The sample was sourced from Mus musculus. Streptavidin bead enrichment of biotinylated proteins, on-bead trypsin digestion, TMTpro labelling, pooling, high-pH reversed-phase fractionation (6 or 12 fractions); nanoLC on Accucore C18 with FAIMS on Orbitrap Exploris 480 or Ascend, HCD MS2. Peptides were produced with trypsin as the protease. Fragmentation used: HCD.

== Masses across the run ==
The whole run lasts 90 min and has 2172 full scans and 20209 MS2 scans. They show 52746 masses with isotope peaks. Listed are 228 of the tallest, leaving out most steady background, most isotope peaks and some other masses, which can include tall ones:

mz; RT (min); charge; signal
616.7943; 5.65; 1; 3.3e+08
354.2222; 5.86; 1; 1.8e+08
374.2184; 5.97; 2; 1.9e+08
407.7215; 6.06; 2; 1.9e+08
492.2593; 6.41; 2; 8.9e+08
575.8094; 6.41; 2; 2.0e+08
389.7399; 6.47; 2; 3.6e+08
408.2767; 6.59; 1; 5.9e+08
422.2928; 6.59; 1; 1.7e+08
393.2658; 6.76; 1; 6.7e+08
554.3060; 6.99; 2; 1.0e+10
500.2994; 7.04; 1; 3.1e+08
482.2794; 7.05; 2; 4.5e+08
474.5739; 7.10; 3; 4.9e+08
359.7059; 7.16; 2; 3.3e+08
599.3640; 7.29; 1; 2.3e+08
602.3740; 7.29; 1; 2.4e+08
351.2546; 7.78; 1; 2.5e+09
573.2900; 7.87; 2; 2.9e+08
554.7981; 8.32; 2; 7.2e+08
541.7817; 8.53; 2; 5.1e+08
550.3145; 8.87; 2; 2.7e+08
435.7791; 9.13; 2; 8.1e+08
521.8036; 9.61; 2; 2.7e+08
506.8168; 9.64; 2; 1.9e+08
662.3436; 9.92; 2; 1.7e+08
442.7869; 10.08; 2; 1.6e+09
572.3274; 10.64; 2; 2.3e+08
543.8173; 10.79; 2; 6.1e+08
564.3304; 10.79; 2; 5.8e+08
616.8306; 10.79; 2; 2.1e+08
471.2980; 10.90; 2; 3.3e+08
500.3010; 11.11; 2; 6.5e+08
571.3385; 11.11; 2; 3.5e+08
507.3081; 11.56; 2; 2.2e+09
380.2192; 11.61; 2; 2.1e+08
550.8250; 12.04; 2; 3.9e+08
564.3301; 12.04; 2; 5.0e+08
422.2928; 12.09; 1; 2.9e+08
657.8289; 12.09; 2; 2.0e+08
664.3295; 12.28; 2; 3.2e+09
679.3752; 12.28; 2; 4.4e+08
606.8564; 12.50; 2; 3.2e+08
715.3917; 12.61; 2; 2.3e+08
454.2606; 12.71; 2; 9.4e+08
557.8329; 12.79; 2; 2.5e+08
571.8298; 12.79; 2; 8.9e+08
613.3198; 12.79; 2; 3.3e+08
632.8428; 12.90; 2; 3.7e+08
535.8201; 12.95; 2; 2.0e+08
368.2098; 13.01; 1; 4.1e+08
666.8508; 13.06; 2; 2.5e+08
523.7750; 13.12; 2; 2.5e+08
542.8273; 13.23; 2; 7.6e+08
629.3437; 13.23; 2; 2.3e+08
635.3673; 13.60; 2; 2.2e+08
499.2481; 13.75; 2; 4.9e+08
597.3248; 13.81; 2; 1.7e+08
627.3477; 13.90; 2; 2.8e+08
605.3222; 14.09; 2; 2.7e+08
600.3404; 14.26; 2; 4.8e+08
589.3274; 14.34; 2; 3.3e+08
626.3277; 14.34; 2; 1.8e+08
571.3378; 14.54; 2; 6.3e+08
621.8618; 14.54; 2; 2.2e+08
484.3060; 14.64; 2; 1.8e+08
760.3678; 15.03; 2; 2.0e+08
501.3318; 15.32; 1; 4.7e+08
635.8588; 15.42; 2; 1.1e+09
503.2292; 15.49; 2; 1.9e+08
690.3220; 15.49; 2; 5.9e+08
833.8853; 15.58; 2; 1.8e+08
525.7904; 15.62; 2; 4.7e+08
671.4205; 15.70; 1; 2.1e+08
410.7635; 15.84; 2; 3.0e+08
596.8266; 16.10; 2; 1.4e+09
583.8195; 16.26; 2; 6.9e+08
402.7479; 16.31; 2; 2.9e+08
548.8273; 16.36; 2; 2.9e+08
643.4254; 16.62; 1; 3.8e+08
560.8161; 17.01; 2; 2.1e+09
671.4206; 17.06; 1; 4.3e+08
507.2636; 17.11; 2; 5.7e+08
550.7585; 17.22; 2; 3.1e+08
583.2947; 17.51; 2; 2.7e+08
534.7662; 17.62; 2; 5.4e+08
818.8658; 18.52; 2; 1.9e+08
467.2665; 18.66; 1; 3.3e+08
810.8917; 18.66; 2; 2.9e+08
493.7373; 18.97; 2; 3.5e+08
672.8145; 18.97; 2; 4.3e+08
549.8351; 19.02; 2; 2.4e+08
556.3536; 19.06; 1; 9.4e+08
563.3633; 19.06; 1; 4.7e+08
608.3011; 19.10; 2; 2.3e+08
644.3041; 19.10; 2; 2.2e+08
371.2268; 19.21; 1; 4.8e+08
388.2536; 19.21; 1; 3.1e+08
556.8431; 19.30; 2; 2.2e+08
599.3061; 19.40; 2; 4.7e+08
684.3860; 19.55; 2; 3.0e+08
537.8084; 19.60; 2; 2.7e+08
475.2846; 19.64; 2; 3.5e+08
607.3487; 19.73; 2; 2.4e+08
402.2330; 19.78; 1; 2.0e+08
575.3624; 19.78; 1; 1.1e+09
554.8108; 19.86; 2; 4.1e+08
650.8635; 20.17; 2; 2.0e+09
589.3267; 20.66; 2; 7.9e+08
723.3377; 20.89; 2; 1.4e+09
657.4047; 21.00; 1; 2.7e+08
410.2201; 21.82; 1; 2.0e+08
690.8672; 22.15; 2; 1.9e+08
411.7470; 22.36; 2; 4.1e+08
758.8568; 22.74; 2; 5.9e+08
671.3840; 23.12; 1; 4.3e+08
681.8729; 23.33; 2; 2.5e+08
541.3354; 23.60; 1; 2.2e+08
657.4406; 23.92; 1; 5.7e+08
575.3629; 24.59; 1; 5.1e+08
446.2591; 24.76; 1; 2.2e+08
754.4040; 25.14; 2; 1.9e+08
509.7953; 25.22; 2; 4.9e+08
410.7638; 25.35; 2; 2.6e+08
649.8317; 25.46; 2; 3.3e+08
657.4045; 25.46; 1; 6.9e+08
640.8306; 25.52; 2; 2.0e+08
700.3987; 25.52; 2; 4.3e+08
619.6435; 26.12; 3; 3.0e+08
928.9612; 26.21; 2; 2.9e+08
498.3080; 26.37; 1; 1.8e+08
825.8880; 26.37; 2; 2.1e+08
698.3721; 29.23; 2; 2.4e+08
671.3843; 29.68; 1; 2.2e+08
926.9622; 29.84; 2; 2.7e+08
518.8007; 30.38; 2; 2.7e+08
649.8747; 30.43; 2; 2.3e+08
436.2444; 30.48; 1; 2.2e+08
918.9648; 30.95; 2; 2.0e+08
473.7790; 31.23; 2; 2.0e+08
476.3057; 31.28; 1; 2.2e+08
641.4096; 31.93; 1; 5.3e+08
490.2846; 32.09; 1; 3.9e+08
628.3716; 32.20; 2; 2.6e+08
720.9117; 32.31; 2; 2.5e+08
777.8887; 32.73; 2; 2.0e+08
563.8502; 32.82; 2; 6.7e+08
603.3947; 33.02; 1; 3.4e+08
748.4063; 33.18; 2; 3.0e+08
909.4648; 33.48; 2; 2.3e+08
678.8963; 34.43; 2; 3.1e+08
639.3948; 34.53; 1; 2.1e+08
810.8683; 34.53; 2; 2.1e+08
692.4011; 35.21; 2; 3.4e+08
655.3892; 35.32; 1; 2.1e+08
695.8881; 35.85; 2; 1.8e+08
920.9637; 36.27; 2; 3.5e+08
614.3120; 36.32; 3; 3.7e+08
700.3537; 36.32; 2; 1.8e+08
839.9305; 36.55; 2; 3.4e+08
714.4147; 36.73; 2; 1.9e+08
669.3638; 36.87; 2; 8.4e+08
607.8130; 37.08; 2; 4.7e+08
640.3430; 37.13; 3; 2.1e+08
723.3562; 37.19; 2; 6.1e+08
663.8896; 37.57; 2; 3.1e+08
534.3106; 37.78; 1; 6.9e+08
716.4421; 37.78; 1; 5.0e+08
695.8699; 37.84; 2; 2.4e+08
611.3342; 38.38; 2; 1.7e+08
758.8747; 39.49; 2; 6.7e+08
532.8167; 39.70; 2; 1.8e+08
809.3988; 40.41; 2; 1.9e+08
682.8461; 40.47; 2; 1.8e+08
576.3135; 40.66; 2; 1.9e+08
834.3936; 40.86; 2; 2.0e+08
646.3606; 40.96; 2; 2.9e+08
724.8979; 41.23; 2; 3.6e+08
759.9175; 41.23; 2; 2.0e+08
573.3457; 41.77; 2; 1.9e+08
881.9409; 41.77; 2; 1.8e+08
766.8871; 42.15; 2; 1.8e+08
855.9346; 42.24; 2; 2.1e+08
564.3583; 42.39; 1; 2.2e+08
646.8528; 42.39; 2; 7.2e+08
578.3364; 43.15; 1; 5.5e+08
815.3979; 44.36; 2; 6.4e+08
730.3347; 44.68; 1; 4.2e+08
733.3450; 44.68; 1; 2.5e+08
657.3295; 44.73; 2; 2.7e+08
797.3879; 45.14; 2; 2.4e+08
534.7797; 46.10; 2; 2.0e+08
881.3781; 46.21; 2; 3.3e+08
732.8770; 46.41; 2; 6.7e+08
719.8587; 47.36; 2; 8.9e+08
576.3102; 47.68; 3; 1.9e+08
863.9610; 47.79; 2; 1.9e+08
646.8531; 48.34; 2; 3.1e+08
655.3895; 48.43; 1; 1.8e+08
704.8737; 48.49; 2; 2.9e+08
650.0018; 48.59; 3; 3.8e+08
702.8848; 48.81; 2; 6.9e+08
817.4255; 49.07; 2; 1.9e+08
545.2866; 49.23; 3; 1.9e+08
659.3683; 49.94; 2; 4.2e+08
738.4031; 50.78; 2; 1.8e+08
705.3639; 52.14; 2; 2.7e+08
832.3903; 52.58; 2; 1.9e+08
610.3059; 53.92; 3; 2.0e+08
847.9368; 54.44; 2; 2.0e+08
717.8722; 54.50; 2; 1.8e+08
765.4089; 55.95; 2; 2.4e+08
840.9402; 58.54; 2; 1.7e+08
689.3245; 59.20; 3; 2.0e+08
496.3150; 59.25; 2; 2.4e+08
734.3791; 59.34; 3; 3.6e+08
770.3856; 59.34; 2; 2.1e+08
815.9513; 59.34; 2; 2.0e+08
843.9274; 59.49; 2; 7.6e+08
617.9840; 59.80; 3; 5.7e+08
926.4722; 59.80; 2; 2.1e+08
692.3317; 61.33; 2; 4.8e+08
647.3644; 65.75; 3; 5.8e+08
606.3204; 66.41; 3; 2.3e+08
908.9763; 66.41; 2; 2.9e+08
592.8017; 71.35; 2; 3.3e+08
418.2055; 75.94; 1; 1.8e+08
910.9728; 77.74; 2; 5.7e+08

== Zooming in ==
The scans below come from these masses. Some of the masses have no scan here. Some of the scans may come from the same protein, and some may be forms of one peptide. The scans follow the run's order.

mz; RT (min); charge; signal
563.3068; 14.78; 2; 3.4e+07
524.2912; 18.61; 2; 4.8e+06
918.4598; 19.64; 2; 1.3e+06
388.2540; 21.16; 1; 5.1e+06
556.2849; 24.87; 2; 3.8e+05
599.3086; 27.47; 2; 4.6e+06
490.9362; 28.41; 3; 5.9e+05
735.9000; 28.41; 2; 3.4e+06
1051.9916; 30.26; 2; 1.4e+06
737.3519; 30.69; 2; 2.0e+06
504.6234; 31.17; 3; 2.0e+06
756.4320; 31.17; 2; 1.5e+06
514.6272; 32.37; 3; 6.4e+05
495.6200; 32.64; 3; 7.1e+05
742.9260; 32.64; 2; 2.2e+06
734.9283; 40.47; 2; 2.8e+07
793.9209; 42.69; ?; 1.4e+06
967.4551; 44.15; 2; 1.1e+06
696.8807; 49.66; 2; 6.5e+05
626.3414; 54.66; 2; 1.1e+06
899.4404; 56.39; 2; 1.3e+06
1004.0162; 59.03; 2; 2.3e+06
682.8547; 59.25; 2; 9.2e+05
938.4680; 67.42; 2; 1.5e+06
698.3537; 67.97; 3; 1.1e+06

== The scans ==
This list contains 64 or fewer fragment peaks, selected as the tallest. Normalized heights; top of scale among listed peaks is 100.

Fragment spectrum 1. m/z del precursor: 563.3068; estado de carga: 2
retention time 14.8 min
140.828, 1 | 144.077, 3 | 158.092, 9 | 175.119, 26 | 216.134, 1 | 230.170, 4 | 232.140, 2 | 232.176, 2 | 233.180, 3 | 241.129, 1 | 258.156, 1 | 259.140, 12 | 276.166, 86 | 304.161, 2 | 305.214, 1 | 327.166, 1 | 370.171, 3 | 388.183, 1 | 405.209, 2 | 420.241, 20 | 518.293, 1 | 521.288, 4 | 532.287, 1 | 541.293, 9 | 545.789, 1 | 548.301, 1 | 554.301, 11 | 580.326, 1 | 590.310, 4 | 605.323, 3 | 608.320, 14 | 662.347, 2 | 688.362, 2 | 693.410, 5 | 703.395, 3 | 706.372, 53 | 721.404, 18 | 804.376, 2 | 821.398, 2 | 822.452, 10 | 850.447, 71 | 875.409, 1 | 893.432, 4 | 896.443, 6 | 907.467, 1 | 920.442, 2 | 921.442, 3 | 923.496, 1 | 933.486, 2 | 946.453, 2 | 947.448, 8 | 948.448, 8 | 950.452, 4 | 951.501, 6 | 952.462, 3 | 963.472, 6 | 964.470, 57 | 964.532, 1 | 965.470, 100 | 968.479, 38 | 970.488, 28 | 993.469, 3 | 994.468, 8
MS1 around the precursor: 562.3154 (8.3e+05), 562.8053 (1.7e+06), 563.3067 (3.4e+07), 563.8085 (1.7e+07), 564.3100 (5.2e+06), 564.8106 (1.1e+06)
Match: [+304.2071]-DTSLETR
ID confidence: 99%
Source protein: Bifunctional purine biosynthesis protein ATIC (Atic, Q9CWJ9)
Peak annotations: y2 at 276.17, b5 at 850.45, y6 at 706.37, y1 at 175.12, b1 at 420.24, b4 at 721.40, b3 at 608.32, y2-17 at 259.14, p-18^2+ at 554.30, a5 at 822.45, y1-17 at 158.09, b6 at 951.50, a4 at 693.41, b3-18 at 590.31, b2 at 521.29, y5 at 605.32, b4-18 at 703.40, b6-18 at 933.49, y6-18 at 688.36, y3 at 405.21, y2-18 at 258.16, y4 at 518.29, a6 at 923.50, intact tag at 305.21, y3-17 at 388.18, a3 at 580.33

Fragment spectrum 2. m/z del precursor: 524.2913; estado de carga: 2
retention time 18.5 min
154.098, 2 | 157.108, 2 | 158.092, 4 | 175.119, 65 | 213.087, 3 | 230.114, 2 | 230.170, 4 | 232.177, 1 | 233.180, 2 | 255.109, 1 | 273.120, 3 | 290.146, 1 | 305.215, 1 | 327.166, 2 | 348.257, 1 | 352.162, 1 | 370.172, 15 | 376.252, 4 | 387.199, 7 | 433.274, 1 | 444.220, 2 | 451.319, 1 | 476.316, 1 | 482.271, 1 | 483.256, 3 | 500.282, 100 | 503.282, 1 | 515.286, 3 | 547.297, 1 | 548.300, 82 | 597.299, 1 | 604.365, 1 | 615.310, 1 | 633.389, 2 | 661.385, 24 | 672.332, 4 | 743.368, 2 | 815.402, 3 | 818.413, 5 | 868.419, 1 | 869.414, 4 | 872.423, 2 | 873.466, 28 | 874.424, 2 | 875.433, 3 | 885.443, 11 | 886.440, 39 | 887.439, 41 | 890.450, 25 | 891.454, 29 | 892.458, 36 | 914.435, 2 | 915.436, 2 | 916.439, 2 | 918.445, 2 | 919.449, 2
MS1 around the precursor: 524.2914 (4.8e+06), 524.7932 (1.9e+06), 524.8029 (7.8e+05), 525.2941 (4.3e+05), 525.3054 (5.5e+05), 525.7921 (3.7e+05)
Match: [+304.2071]-AGDLPDR
ID confidence: 99%
Source protein: Sodium- and chloride-dependent GABA transporter 1 (Slc6a1, P31648)
Peak annotations: y4 at 500.28, b3 at 548.30, y1 at 175.12, b6 at 873.47, b4 at 661.39, y3-17 at 370.17, y3 at 387.20, b1 at 376.25, y1-17 at 158.09, y6 at 672.33, PD internal at 213.09, p-18^2+ at 515.29, y2-17 at 273.12, y4-17 at 483.26, a4 at 633.39, y1-18 at 157.11, b2 at 433.27, intact tag at 305.22, y2 at 290.15, y4-18 at 482.27, y5 at 615.31, a1 at 348.26, y5-18 at 597.30

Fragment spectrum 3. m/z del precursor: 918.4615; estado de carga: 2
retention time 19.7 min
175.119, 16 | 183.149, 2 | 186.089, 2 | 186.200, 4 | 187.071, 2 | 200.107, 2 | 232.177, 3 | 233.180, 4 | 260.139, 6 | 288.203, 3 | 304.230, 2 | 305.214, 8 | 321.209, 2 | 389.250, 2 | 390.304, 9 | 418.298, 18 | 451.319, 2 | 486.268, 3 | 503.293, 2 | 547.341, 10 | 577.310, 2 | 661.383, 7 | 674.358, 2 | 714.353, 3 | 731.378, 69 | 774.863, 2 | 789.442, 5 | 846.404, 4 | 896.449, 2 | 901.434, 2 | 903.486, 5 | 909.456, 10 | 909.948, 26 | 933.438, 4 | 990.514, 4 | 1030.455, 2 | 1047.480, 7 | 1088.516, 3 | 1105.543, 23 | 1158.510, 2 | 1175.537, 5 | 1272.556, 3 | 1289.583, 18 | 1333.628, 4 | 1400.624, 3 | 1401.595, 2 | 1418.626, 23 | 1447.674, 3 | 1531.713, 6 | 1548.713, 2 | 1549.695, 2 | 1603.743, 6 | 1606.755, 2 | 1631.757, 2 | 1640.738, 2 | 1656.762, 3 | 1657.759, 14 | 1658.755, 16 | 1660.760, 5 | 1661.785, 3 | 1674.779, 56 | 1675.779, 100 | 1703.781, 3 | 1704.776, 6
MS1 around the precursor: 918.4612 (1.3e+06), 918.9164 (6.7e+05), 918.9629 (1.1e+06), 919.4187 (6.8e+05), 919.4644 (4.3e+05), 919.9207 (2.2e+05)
Match: [+304.2071]-IENQNSDGGNNTIR
ID confidence: 99%
Source protein: Zinc finger FYVE domain-containing protein 26 (Zfyve26, Q5DU37)
Peak annotations: y7 at 731.38, p-17^2+ at 909.95, y13 at 1418.63, b7 at 1105.54, y12 at 1289.58, b1 at 418.30, y1 at 175.12, b2 at 547.34, p-18^2+ at 909.46, a1 at 390.30, intact tag at 305.21, b3 at 661.38, y10 at 1047.48, b5 at 903.49, b4 at 789.44, y11 at 1175.54, y8 at 846.40, y9 at 933.44, b10 at 1333.63, b6 at 990.51, y2 at 288.20, b7-17 at 1088.52, y13-18 at 1400.62, y7-17 at 714.35, y12-17 at 1272.56, b11 at 1447.67, y4-17 at 486.27, y3 at 389.25, y11-17 at 1158.51, y4 at 503.29, y10-17 at 1030.46, y13-17 at 1401.60, y6 at 674.36, b12 at 1548.71

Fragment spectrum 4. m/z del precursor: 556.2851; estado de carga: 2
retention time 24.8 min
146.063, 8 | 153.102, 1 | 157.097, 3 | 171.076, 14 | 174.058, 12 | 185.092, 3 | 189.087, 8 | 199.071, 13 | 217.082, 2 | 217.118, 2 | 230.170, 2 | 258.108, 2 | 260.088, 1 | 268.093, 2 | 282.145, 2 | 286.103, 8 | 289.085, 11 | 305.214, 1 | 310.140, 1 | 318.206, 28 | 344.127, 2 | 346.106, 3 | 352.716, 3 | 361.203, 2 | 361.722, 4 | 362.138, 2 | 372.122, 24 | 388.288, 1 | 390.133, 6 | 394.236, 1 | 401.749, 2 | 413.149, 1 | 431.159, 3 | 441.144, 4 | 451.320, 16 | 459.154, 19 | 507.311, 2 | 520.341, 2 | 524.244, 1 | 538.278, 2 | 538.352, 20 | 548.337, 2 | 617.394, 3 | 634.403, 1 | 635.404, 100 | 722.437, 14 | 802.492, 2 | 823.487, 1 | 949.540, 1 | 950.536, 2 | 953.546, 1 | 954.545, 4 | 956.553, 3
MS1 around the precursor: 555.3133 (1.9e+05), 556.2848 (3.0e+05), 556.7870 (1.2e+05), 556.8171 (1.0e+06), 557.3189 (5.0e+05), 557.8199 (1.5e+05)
Match: [+42.0106]-MDTSPSK[+304.2071]
ID confidence: 99%
Source protein: Solute carrier family 35 member G2 (Slc35g2, D3YVE8)
Peak annotations: y3 at 635.40, b3-18 at 372.12, y2 at 538.35, b4-18 at 459.15, y1 at 451.32, y4 at 722.44, TS-18 internal at 171.08, DT-18 internal at 199.07, b1 at 174.06, b2 at 289.09, a1 at 146.06, TS internal at 189.09, b3 at 390.13, y4^2+ at 361.72, y4-18^2+ at 352.72, SP-28 internal at 157.10, SP internal at 185.09, y3-18 at 617.39, a3 at 362.14, DT internal at 217.08, y2-18 at 520.34, y5 at 823.49, intact tag at 305.21

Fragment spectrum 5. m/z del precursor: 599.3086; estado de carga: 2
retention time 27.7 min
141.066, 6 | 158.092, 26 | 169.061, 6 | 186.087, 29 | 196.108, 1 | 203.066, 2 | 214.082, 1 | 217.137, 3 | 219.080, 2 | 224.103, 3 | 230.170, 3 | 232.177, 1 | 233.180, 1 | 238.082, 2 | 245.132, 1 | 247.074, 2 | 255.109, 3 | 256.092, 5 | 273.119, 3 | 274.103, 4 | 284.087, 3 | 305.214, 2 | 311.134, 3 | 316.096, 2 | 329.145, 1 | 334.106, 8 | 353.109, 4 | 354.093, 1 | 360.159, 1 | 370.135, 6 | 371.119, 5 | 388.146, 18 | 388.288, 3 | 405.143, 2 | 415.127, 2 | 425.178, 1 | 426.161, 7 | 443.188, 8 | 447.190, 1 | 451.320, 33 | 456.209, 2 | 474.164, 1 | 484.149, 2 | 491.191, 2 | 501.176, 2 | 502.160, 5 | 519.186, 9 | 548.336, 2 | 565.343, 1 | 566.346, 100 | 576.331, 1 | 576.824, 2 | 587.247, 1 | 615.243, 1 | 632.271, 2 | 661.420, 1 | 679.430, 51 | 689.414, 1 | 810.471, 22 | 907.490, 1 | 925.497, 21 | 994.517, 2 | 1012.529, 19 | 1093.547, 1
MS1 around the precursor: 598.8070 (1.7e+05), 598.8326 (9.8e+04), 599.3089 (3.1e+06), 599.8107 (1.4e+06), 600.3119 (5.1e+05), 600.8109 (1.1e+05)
Match: NASDMIDK[+304.2071]
ID confidence: 99%
Source protein: ATP synthase F(1) complex subunit gamma, mitochondrial (Atp5f1c, Q91VR2)
Peak annotations: y2 at 566.35, y3 at 679.43, y1 at 451.32, b2 at 186.09, a2 at 158.09, y4 at 810.47, y5 at 925.50, y6 at 1012.53, b4 at 388.15, b5 at 519.19, SDM internal at 334.11, b2-17 at 169.06, b4-18 at 370.14, b4-17 at 371.12, b5-17 at 502.16, b3-17 at 256.09, ASD internal at 274.10, b3 at 273.12, b3-18 at 255.11, MI-28 internal at 217.14, intact tag at 305.21, b5-18 at 501.18, y6-18 at 994.52, SD internal at 203.07, DM internal at 247.07, DM-28 internal at 219.08, y2-18 at 548.34, b6 at 632.27, ASDM internal at 405.14, SDM-18 internal at 316.10, a5 at 491.19, DMI internal at 360.16, b6-17 at 615.24, y3-18 at 661.42, SDMI internal at 447.19, MI internal at 245.13, y5-18 at 907.49

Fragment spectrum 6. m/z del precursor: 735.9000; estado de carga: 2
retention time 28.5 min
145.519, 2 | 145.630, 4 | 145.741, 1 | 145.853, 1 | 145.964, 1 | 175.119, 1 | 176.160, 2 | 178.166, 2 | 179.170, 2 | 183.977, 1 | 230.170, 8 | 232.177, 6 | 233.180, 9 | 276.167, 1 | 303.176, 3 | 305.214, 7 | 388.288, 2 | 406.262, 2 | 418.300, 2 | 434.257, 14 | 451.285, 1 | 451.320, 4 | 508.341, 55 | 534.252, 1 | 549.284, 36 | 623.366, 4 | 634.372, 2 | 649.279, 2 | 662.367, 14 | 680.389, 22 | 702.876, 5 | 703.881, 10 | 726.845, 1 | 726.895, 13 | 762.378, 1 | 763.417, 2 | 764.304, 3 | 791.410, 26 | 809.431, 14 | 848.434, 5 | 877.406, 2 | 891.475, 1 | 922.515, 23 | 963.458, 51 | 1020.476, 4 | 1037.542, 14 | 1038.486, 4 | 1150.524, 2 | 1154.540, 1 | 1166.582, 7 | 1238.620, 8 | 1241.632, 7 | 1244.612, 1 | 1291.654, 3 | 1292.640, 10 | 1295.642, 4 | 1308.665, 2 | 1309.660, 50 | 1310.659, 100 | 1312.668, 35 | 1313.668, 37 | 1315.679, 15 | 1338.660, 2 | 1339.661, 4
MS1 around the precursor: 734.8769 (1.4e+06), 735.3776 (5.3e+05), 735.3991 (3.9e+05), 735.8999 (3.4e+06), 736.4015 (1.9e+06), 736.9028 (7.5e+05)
Match: [+304.2071]-EDIEGDGK[+304.2071]
ID confidence: 99%
Source protein: Motile sperm domain-containing protein 2 (Mospd2, Q9CWP6)
Peak annotations: y2 at 508.34, b6 at 963.46, b2 at 549.28, b4 at 791.41, y6 at 922.52, y4 at 680.39, y5 at 809.43, y7 at 1037.54, b1 at 434.26, b3 at 662.37, p-18^2+ at 726.90, intact tag at 305.21, b5 at 848.43, b7 at 1020.48, y1 at 451.32, y3 at 623.37, a3 at 634.37, a1 at 406.26, a4 at 763.42

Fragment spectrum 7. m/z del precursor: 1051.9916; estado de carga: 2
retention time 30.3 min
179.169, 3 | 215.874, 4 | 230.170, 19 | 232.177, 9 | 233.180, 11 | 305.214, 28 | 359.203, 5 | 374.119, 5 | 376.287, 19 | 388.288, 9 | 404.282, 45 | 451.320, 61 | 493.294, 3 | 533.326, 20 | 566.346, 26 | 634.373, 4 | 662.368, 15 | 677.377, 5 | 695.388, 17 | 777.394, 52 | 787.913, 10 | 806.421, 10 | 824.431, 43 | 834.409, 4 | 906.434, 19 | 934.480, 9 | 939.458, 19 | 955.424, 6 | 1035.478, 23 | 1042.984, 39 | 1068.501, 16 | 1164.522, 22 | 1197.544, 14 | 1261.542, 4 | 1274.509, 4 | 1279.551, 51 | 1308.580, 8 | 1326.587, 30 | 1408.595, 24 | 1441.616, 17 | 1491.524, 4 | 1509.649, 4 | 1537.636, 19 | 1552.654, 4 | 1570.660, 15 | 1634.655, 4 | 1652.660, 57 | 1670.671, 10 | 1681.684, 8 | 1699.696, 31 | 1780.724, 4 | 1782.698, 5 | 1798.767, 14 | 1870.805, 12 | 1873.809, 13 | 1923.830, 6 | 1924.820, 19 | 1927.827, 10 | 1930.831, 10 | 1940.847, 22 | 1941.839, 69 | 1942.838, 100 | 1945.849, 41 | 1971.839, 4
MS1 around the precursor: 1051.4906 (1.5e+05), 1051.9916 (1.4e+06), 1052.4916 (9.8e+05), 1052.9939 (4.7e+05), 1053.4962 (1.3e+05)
Match: [+304.2071]-VEEDEEEDEEDK[+304.2071]
ID confidence: 99%
Source protein: SNF-related serine/threonine-protein kinase (Snrk, Q8VDU5)
Peak annotations: y1 at 451.32, b11 at 1652.66, b4 at 777.39, b8 at 1279.55, b1 at 404.28, y4 at 824.43, p-18^2+ at 1042.98, y11 at 1699.70, y8 at 1326.59, intact tag at 305.21, y2 at 566.35, b9 at 1408.60, b6 at 1035.48, b7 at 1164.52, b2 at 533.33, y5 at 939.46, b5 at 906.43, b10 at 1537.64, a1 at 376.29, y3 at 695.39, y9 at 1441.62, y6 at 1068.50, y10 at 1570.66, b3 at 662.37, y7 at 1197.54, y4-18 at 806.42, y8-18 at 1308.58, y11-18 at 1681.68, y3-18 at 677.38, EED internal at 374.12, b11-18 at 1634.66, a10 at 1509.65, a3 at 634.37, y10-18 at 1552.65, b8-18 at 1261.54

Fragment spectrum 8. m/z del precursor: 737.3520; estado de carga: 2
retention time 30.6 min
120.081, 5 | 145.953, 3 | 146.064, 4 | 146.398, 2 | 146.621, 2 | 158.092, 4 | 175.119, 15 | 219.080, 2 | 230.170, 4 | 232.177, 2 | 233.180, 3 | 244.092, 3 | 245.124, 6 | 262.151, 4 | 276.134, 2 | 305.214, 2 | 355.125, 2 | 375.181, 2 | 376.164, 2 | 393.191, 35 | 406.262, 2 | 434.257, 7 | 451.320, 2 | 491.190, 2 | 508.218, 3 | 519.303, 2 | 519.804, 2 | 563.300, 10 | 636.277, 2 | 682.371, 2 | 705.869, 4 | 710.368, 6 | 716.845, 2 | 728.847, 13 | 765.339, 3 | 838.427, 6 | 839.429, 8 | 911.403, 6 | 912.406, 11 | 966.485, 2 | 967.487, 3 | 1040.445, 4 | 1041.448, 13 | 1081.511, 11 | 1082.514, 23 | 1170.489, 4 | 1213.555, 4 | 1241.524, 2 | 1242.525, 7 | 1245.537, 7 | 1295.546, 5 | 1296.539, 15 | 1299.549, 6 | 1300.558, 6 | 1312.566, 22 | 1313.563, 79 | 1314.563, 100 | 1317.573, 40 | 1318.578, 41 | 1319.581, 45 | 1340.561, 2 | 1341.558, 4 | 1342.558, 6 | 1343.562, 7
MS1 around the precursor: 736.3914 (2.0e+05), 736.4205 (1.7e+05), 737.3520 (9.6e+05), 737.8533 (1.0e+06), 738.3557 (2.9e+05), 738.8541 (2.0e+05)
Match: [+304.2071]-EEFQQDMSR
ID confidence: 99%
Source protein: Xylosyl- and glucuronyltransferase LARGE1 (Large1, Q9Z1M7)
Peak annotations: y3 at 393.19, y1 at 175.12, b6 at 1081.51, b2 at 563.30, b1 at 434.26, b3 at 710.37, b4 at 838.43, y2-17 at 245.12, y7 at 911.40, immonium F at 120.08, y1-17 at 158.09, y8 at 1040.45, y2 at 262.15, y4 at 508.22, y5 at 636.28, y3-17 at 376.16, b5 at 966.49, intact tag at 305.21, a1 at 406.26, a3 at 682.37, y4-17 at 491.19, y3-18 at 375.18

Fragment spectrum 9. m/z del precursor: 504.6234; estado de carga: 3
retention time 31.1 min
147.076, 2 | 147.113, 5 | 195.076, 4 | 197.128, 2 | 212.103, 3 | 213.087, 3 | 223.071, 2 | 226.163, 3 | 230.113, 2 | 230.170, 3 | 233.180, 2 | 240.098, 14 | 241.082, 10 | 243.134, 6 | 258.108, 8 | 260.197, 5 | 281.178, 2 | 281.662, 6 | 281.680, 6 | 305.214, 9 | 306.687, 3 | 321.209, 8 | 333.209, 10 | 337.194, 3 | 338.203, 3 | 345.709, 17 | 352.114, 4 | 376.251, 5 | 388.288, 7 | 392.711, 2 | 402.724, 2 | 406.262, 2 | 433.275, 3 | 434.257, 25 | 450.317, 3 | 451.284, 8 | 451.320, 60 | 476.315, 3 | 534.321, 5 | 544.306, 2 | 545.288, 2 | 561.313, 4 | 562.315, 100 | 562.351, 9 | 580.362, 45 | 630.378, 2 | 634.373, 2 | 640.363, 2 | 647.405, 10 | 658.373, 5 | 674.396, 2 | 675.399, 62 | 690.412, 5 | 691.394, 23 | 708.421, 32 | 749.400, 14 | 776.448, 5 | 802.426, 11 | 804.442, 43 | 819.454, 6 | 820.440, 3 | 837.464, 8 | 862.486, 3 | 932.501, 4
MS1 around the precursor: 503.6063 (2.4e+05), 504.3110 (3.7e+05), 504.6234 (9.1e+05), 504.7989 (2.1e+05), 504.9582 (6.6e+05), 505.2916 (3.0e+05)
Match: [+304.2071]-EQLEQEK[+304.2071]
ID confidence: 99%
Source protein: Eukaryotic translation initiation factor 4 gamma 2 (Eif4g2, Q62448)
Peak annotations: b2 at 562.32, b3 at 675.40, y1 at 451.32, y2 at 580.36, b4 at 804.44, y3 at 708.42, b1 at 434.26, y3-17 at 691.39, y3-18^2+ at 345.71, EQ-18 internal at 240.10, a3 at 647.41, intact tag at 305.21, y2-18 at 562.35, EQ internal at 258.11, y4 at 837.46, y4-18 at 819.45, y2-18^2+ at 281.68, LE internal at 243.13, y3-18 at 690.41, a2 at 534.32, b3-17 at 658.37, a4 at 776.45, b5 at 932.50, y1^2+ at 226.16, y4-17 at 820.44, b2-17 at 545.29, a1 at 406.26, b2-18 at 544.31, EQ-28 internal at 230.11

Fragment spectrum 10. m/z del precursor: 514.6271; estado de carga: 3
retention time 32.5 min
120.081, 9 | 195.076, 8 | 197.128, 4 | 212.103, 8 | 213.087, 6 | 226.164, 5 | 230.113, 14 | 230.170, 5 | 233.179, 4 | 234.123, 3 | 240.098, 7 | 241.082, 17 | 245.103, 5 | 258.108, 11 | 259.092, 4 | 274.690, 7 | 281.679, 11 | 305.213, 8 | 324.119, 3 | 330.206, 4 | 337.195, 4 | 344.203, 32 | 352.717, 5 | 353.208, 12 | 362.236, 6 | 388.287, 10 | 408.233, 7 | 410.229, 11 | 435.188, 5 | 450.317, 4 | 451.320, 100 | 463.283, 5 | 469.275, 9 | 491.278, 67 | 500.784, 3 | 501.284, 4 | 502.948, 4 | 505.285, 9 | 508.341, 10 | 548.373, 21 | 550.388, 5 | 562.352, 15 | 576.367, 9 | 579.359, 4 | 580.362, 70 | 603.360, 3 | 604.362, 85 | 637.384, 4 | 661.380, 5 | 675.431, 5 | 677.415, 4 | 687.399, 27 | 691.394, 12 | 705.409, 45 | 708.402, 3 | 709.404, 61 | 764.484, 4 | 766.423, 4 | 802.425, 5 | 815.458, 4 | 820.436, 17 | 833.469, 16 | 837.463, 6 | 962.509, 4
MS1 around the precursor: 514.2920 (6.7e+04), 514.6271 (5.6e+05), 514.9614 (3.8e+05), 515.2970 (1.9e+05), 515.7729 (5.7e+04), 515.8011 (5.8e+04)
Match: [+304.2071]-GELTQEEK[+304.2071]
ID confidence: 99%
Source protein: Ankyrin repeat and MYND domain-containing protein 2 (Ankmy2, Q3TPE9)
Peak annotations: y1 at 451.32, b3 at 604.36, y2 at 580.36, b2 at 491.28, y3 at 709.40, b4 at 705.41, b4-18 at 687.40, EE-18 internal at 241.08, y4-17 at 820.44, b5 at 833.47, y2-18 at 562.35, TQ internal at 230.11, y3-18 at 691.39, QE internal at 258.11, y4-18^2+ at 410.23, y2-18^2+ at 281.68, a3 at 576.37, intact tag at 305.21, TQ-18 internal at 212.10, QE-18 internal at 240.10, y4 at 837.46, b1 at 362.24, y1^2+ at 226.16, a2 at 463.28, b5-18 at 815.46, b6 at 962.51, a4 at 677.42, EE internal at 259.09

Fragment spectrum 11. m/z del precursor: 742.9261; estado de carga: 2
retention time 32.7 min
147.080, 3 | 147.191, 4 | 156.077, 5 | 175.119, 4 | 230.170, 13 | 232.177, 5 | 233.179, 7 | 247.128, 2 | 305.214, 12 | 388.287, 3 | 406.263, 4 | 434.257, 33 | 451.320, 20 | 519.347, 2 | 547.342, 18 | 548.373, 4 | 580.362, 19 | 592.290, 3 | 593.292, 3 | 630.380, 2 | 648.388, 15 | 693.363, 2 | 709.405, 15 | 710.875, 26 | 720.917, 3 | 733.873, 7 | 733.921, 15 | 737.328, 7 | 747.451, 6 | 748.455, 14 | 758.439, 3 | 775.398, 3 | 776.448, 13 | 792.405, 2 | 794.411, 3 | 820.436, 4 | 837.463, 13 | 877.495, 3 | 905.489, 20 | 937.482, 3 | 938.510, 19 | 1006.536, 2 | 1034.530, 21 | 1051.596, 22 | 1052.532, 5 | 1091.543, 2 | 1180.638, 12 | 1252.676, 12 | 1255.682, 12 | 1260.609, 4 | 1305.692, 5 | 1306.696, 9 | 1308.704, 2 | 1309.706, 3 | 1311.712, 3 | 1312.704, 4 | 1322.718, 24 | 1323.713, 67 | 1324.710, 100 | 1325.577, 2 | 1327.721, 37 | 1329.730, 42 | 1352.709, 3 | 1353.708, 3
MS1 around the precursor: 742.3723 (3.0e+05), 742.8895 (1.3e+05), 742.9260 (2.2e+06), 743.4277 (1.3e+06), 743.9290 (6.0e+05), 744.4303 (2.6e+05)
Against scan 10, the neutral mass is about 57.02 Da lighter. Shared peaks include scan 10's y1, y2, y3 and y4. Moved by the same mass: scan 10's b2 to 434.26 (b1 here), b3 to 547.34 (b2 here), b4 to 648.39 (b3 here), b5 to 776.45 (b4 here), b6 to 905.49 (b5 here).
Match: [+304.2071]-ELTQEEK[+304.2071]
ID confidence: 99%
Source protein: Ankyrin repeat and MYND domain-containing protein 2 (Ankmy2, Q3TPE9) (or a close relative)
Peak annotations: b1 at 434.26, y6 at 1051.60, b6 at 1034.53, b5 at 905.49, y1 at 451.32, y5 at 938.51, y2 at 580.36, b2 at 547.34, p-18^2+ at 733.92, y3 at 709.41, b3 at 648.39, a4 at 748.46, y4 at 837.46, b4 at 776.45, intact tag at 305.21, a1 at 406.26, y4-17 at 820.44, a5 at 877.50, b4-18 at 758.44, b3-18 at 630.38, a2 at 519.35, a6 at 1006.54

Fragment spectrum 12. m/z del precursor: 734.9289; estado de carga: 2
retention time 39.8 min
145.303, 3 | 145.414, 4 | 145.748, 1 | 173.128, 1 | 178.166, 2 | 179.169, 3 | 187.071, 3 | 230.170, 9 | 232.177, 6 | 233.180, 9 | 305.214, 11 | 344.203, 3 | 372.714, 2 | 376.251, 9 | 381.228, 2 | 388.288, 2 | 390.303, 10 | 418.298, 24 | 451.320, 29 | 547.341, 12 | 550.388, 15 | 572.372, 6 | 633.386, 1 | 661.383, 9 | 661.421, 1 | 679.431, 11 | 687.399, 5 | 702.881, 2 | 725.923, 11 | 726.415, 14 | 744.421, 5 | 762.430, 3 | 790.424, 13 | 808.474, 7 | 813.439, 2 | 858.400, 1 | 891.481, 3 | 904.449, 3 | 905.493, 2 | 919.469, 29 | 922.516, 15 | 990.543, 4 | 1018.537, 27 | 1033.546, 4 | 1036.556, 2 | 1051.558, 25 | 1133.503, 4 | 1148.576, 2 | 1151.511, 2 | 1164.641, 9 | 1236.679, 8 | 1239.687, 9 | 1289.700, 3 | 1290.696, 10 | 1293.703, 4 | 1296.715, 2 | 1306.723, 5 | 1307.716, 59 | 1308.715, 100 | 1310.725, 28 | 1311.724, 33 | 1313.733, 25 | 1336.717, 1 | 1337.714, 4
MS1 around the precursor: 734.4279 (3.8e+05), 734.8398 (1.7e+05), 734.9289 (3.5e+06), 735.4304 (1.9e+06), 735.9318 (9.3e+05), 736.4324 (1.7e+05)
Match: [+304.2071]-IENEEVK[+304.2071]
ID confidence: 99%
Source protein: SLIT-ROBO Rho GTPase-activating protein 2 (Srgap2, Q91Z67)
Peak annotations: y1 at 451.32, b5 at 919.47, b6 at 1018.54, y6 at 1051.56, b1 at 418.30, y5 at 922.52, y2 at 550.39, p-17^2+ at 726.42, b4 at 790.42, b2 at 547.34, y3 at 679.43, p-18^2+ at 725.92, intact tag at 305.21, a1 at 390.30, b3 at 661.38, y4 at 808.47, y6-18 at 1033.55, a6 at 990.54, a4 at 762.43, y5-17 at 905.49, y3-18 at 661.42, a3 at 633.39

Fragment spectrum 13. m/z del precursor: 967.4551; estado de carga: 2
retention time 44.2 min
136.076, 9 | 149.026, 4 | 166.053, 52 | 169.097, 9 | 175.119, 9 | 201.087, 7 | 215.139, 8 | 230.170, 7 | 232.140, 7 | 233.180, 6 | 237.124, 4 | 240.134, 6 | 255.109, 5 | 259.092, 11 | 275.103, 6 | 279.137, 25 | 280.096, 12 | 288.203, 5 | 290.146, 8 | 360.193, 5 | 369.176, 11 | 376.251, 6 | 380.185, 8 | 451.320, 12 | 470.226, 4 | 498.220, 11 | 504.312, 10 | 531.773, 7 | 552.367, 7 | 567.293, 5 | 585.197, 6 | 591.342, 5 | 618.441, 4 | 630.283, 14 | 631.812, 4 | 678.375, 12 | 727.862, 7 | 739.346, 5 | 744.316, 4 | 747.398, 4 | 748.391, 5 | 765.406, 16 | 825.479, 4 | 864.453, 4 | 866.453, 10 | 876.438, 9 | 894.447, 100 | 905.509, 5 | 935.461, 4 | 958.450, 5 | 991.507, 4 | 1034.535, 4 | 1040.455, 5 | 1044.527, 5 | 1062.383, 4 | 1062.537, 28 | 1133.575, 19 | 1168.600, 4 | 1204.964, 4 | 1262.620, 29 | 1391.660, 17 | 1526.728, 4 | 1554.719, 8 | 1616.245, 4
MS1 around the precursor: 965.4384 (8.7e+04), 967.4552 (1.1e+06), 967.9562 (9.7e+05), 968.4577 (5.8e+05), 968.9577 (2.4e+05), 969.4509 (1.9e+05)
Match: [+304.2071]-AQSSSEPAAEEYTLM[+15.9949]
ID confidence: 99%
Source protein: Glutamate--cysteine ligase catalytic subunit (Gclc, P97494)
Peak annotations: b6 at 894.45, y1 at 166.05, b10 at 1262.62, b8 at 1062.54, y2 at 279.14, b9 at 1133.58, b11 at 1391.66, b5 at 765.41, b4 at 678.38, EE internal at 259.09, EPAA internal at 369.18, PAAEE internal at 498.22, a6 at 866.45, b2 at 504.31, immonium Y at 136.08, PA internal at 169.10, b6-18 at 876.44, y3 at 380.19, y2-64 at 215.14, b12 at 1554.72, AE internal at 201.09, PAA internal at 240.13, b1 at 376.25, b3 at 591.34, y9 at 1040.46, p-18^2+ at 958.45, b8-18 at 1044.53, a12 at 1526.73, b7 at 991.51, b5-18 at 747.40, p-64^2+ at 935.46

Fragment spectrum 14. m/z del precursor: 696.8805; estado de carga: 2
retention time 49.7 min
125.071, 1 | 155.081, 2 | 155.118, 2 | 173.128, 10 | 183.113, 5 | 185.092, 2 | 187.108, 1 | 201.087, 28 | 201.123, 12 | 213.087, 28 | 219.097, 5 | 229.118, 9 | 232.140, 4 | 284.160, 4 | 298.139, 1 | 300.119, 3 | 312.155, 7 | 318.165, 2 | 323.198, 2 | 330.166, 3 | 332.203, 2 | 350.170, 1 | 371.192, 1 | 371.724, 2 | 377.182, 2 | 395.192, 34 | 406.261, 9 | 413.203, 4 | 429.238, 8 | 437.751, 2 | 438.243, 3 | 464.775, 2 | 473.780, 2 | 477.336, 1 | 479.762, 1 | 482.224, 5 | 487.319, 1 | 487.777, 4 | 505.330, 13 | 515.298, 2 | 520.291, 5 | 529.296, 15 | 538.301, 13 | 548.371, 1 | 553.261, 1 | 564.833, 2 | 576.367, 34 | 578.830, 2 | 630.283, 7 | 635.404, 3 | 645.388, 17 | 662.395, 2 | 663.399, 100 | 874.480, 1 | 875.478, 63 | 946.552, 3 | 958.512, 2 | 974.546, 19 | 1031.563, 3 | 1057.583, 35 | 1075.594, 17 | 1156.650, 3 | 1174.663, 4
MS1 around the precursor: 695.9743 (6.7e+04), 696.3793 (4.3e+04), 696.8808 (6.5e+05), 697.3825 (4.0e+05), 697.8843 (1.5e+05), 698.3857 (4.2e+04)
Match: [+304.2071]-TVASPDVTVEA
ID confidence: 99%
Source protein: Bifunctional purine biosynthesis protein ATIC (Atic, Q9CWJ9)
Peak annotations: b4 at 663.40, b6 at 875.48, b8-18 at 1057.58, b3 at 576.37, y2-18 at 201.09, PD internal at 213.09, b7 at 974.55, b4-18 at 645.39, b8 at 1075.59, b2 at 505.33, VT internal at 201.12, VT-28 internal at 173.13, VE internal at 229.12, b1 at 406.26, PDV internal at 312.16, y2 at 219.10, VT-18 internal at 183.11, PDVT internal at 413.20, b9 at 1174.66, b9-18 at 1156.65, a4 at 635.40, a7 at 946.55, SPD internal at 300.12, TVE internal at 330.17, y3 at 318.17, SP internal at 185.09, b2-18 at 487.32, a3 at 548.37, a2 at 477.34

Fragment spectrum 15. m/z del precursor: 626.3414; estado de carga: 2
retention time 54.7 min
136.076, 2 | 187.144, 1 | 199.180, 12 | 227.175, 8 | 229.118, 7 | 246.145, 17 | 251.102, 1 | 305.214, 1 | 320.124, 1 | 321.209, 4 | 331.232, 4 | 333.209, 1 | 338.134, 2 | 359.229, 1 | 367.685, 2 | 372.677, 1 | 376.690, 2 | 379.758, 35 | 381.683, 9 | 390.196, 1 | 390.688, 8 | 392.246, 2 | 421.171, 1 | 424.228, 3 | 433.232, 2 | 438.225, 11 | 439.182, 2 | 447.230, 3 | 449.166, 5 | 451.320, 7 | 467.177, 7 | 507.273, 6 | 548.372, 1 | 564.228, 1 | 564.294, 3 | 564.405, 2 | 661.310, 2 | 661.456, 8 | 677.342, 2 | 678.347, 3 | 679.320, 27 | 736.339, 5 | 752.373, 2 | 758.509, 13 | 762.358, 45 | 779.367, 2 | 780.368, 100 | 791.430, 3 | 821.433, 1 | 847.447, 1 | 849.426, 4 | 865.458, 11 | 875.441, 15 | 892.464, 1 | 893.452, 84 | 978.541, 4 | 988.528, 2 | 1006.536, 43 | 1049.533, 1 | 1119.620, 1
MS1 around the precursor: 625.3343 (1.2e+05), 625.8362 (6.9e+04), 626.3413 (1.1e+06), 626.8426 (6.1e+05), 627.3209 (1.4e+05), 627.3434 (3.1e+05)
Match: [+304.2071]-SDGDTILLN
ID confidence: 99%
Source protein: Zinc finger FYVE domain-containing protein 26 (Zfyve26, Q5DU37)
Peak annotations: b5 at 780.37, b6 at 893.45, b5-18 at 762.36, b7 at 1006.54, b4 at 679.32, y2 at 246.15, b6-18 at 875.44, IL-28 internal at 199.18, a6 at 865.46, IL internal at 227.18, y2-17 at 229.12, b2 at 507.27, a7 at 978.54, b3 at 564.29, b1 at 392.25, a5 at 752.37, b7-18 at 988.53, b4-18 at 661.31, intact tag at 305.21, y3 at 359.23, b8 at 1119.62

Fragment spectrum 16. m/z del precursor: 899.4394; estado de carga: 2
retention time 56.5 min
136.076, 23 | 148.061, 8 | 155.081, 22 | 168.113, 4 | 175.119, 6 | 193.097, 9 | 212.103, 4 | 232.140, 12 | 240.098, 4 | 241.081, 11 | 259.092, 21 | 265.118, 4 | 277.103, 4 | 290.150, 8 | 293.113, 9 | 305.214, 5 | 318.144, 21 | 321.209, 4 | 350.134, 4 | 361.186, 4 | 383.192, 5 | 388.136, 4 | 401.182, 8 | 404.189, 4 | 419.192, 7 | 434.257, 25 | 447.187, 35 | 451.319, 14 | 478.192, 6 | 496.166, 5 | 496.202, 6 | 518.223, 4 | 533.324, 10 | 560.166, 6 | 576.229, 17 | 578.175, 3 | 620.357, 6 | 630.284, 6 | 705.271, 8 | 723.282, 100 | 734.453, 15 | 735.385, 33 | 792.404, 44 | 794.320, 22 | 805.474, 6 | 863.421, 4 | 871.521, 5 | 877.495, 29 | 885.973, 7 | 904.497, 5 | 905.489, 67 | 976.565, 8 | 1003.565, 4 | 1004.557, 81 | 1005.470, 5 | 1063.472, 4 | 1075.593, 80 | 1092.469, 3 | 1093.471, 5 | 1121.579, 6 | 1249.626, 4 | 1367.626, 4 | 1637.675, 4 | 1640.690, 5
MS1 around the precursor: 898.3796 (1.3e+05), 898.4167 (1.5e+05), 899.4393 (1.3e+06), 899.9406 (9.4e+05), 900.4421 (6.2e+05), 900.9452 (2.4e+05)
Match: [+304.2071]-EVSDGIVAPGYEEE
ID confidence: 99%
Source protein: Bifunctional purine biosynthesis protein ATIC (Atic, Q9CWJ9)
Peak annotations: y6 at 723.28, b7 at 1004.56, b8 at 1075.59, b6 at 905.49, b5 at 792.40, PGYE internal at 447.19, b4 at 735.39, a6 at 877.50, b1 at 434.26, immonium Y at 136.08, y7 at 794.32, PG internal at 155.08, y2-18 at 259.09, PGY internal at 318.14, PGYEE internal at 576.23, b2 at 533.32, YE internal at 293.11, a7 at 976.57, y1 at 148.06, y6-18 at 705.27, b3 at 620.36, intact tag at 305.21, y2 at 277.10, GYE internal at 350.13, YE-28 internal at 265.12, y3-18 at 388.14

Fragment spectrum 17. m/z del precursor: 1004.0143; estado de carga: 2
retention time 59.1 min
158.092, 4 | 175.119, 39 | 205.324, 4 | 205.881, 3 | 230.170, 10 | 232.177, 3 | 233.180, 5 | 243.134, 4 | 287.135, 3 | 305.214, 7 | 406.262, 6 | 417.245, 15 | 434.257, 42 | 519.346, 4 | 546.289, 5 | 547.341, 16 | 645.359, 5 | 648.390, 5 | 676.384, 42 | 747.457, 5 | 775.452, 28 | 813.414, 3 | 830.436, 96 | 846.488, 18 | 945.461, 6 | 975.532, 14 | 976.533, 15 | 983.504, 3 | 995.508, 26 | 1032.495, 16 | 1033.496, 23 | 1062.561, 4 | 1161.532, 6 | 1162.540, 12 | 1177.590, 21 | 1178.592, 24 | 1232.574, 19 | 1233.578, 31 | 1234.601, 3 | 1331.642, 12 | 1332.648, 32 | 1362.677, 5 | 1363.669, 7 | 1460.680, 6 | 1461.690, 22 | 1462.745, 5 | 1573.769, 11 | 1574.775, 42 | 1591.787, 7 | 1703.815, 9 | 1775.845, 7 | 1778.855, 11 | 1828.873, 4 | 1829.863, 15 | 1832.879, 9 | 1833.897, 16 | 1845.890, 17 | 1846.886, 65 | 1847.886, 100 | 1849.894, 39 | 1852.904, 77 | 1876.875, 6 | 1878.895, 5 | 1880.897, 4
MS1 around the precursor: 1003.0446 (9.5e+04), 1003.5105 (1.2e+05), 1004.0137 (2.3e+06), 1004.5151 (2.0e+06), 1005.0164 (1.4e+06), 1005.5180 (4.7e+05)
Match: [+304.2071]-ELEVAESDGQVELER
ID confidence: 99%
Source protein: Hsp90 co-chaperone Cdc37 (Cdc37, Q61081)
Peak annotations: y7 at 830.44, b3 at 676.38, b1 at 434.26, y1 at 175.12, b4 at 775.45, p-17^2+ at 995.51, b8 M+1 at 1178.59, b8 at 1177.59, y11 at 1232.57, b5 at 846.49, b2 at 547.34, y9 at 1032.50, b6 M+1 at 976.53, y3 at 417.25, b6 at 975.53, y12 at 1331.64, y14 at 1573.77, b10 M+1 at 1363.67, intact tag at 305.21, y8 at 945.46, a1 at 406.26, y10 at 1161.53, y13 at 1460.68, b10 at 1362.68, a4 at 747.46, y4 at 546.29, a3 at 648.39, y5 at 645.36, a2 at 519.35, LE internal at 243.13, b7 at 1062.56, y1-17 at 158.09, y2-17 at 287.14, y7-17 at 813.41, b9 at 1234.60

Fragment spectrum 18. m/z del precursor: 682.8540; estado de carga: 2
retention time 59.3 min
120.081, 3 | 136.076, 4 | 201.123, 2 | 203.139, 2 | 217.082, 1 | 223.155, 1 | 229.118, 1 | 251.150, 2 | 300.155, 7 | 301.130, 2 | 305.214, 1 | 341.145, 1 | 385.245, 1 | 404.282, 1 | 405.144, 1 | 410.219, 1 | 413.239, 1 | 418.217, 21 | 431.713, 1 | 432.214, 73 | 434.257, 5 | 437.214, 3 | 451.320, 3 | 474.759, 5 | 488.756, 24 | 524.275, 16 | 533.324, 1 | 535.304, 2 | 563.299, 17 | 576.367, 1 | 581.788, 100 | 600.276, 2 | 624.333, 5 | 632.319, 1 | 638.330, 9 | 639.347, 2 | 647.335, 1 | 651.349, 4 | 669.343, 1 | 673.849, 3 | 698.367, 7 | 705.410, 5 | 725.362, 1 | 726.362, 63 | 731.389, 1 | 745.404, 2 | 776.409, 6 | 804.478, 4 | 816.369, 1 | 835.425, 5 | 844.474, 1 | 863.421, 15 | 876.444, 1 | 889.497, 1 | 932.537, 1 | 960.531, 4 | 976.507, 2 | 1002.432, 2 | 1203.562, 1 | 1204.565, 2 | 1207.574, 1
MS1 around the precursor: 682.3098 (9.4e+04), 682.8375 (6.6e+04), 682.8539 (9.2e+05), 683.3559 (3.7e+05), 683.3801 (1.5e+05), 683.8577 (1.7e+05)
Match: [+304.2071]-EEYHLADLA
ID confidence: 99%
Source protein: Small ribosomal subunit protein mS27 (Mrps27, Q8BK72)
Peak annotations: b7^2+ at 581.79, b4^2+ at 432.21, b3 at 726.36, b5^2+ at 488.76, b2 at 563.30, b6^2+ at 524.28, b4 at 863.42, b8^2+ at 638.33, y3-18 at 300.16, a3 at 698.37, a4 at 835.43, b1 at 434.26, immonium Y at 136.08, p-18^2+ at 673.85, HLAD internal at 437.21, DL-28 internal at 201.12, b5 at 976.51, y2 at 203.14, y6 at 639.35, YH internal at 301.13, HL internal at 251.15, a2 at 535.30, DL internal at 229.12, intact tag at 305.21, LADL internal at 413.24, HL-28 internal at 223.16

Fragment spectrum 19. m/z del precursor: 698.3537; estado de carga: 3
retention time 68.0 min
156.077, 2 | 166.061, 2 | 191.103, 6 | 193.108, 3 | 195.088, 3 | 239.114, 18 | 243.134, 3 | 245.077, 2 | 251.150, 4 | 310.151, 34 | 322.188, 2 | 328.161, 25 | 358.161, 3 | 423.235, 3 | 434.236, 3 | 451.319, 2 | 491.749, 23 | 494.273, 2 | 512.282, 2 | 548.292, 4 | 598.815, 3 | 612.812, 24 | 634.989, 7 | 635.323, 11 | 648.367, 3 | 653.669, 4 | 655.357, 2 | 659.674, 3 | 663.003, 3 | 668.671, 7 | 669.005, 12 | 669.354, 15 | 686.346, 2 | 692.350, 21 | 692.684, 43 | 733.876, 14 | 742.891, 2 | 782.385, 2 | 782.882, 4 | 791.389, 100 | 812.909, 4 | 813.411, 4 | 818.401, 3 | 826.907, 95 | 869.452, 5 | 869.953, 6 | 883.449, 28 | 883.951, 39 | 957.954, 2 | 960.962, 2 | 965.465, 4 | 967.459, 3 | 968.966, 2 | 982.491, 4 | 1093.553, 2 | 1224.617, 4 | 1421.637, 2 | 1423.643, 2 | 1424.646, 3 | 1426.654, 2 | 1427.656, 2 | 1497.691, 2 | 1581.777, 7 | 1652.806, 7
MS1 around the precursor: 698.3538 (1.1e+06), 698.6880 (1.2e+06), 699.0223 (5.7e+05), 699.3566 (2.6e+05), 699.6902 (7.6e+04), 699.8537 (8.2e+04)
Match: [+304.2071]-RYNEDLELEDAIHTA
ID confidence: 99%
Source protein: Proteasome subunit alpha type-2 (Psma2, P49722)
Peak annotations: b10^2+ at 791.39, b11^2+ at 826.91, p-17^3+ at 692.68, b12^2+ M+1 at 883.95, y3-18 at 310.15, b12^2+ at 883.45, y3 at 328.16, b7^2+ at 612.81, b5^2+ at 491.75, p-18^3+ at 692.35, HT internal at 239.11, b8^2+ at 669.35, b9^2+ at 733.88, b11 at 1652.81, b10 at 1581.78, y2 at 191.10, b5 at 982.49, b7 at 1224.62, IH internal at 251.15, b10-17^2+ at 782.88, b5-17 at 965.47, b6^2+ at 548.29, y4-18 at 423.24, b11-17^2+ at 818.40, EDL internal at 358.16, LE internal at 243.13, b4^2+ at 434.24, b10-18^2+ at 782.39, y5-18 at 494.27, AIH internal at 322.19, ED internal at 245.08, y5 at 512.28, y10-18 at 1093.55

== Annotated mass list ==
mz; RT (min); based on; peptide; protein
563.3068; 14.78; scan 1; [+304.2071]-DTSLETR; Atic
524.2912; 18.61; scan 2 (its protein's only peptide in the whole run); [+304.2071]-AGDLPDR; Slc6a1 (rests on one peptide)
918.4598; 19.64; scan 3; [+304.2071]-IENQNSDGGNNTIR; Zfyve26
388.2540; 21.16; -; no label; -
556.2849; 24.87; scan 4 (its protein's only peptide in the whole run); [+42.0106]-MDTSPSK[+304.2071]; Slc35g2 (rests on one peptide)
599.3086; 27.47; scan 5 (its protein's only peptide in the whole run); NASDMIDK[+304.2071]; Atp5f1c (rests on one peptide)
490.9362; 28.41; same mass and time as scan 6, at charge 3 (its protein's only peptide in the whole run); [+304.2071]-EDIEGDGK[+304.2071]; Mospd2 (rests on one peptide)
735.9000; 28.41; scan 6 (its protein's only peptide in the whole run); [+304.2071]-EDIEGDGK[+304.2071]; Mospd2 (rests on one peptide)
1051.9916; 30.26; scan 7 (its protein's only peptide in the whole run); [+304.2071]-VEEDEEEDEEDK[+304.2071]; Snrk (rests on one peptide)
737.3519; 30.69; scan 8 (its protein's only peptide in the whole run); [+304.2071]-EEFQQDMSR; Large1 (rests on one peptide)
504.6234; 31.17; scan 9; [+304.2071]-EQLEQEK[+304.2071]; Eif4g2
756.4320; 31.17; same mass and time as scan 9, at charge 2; [+304.2071]-EQLEQEK[+304.2071]; Eif4g2
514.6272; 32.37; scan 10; [+304.2071]-GELTQEEK[+304.2071]; Ankmy2
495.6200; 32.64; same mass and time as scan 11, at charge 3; [+304.2071]-ELTQEEK[+304.2071]; Ankmy2 (or a close relative)
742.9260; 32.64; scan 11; [+304.2071]-ELTQEEK[+304.2071]; Ankmy2 (or a close relative)
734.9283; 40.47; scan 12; [+304.2071]-IENEEVK[+304.2071]; Srgap2
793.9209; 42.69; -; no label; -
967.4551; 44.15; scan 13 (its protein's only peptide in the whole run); [+304.2071]-AQSSSEPAAEEYTLM[+15.9949]; Gclc (rests on one peptide)
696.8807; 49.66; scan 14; [+304.2071]-TVASPDVTVEA; Atic
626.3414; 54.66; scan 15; [+304.2071]-SDGDTILLN; Zfyve26
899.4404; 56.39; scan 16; [+304.2071]-EVSDGIVAPGYEEE; Atic
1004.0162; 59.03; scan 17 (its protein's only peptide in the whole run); [+304.2071]-ELEVAESDGQVELER; Cdc37 (rests on one peptide)
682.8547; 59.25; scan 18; [+304.2071]-EEYHLADLA; Mrps27
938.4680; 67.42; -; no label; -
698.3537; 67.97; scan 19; [+304.2071]-RYNEDLELEDAIHTA; Psma2

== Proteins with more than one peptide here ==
- Scans 1, 14 and 16: 3 peptides of Bifunctional purine biosynthesis protein ATIC (Atic, Q9CWJ9). These scans cover residues 109-119, 165-171 and 336-349 of its 592 residues.
- Scans 3 and 15: 2 peptides of Zinc finger FYVE domain-containing protein 26 (Zfyve26, Q5DU37). These scans cover residues 878-891 and 2428-2436 of its 2529 residues.
- Scans 10 and 11: 2 peptides of Ankyrin repeat and MYND domain-containing protein 2 (Ankmy2, Q3TPE9). These scans cover residues 7-14 of its 440 residues. 1 of the peptides could also come from a close relative.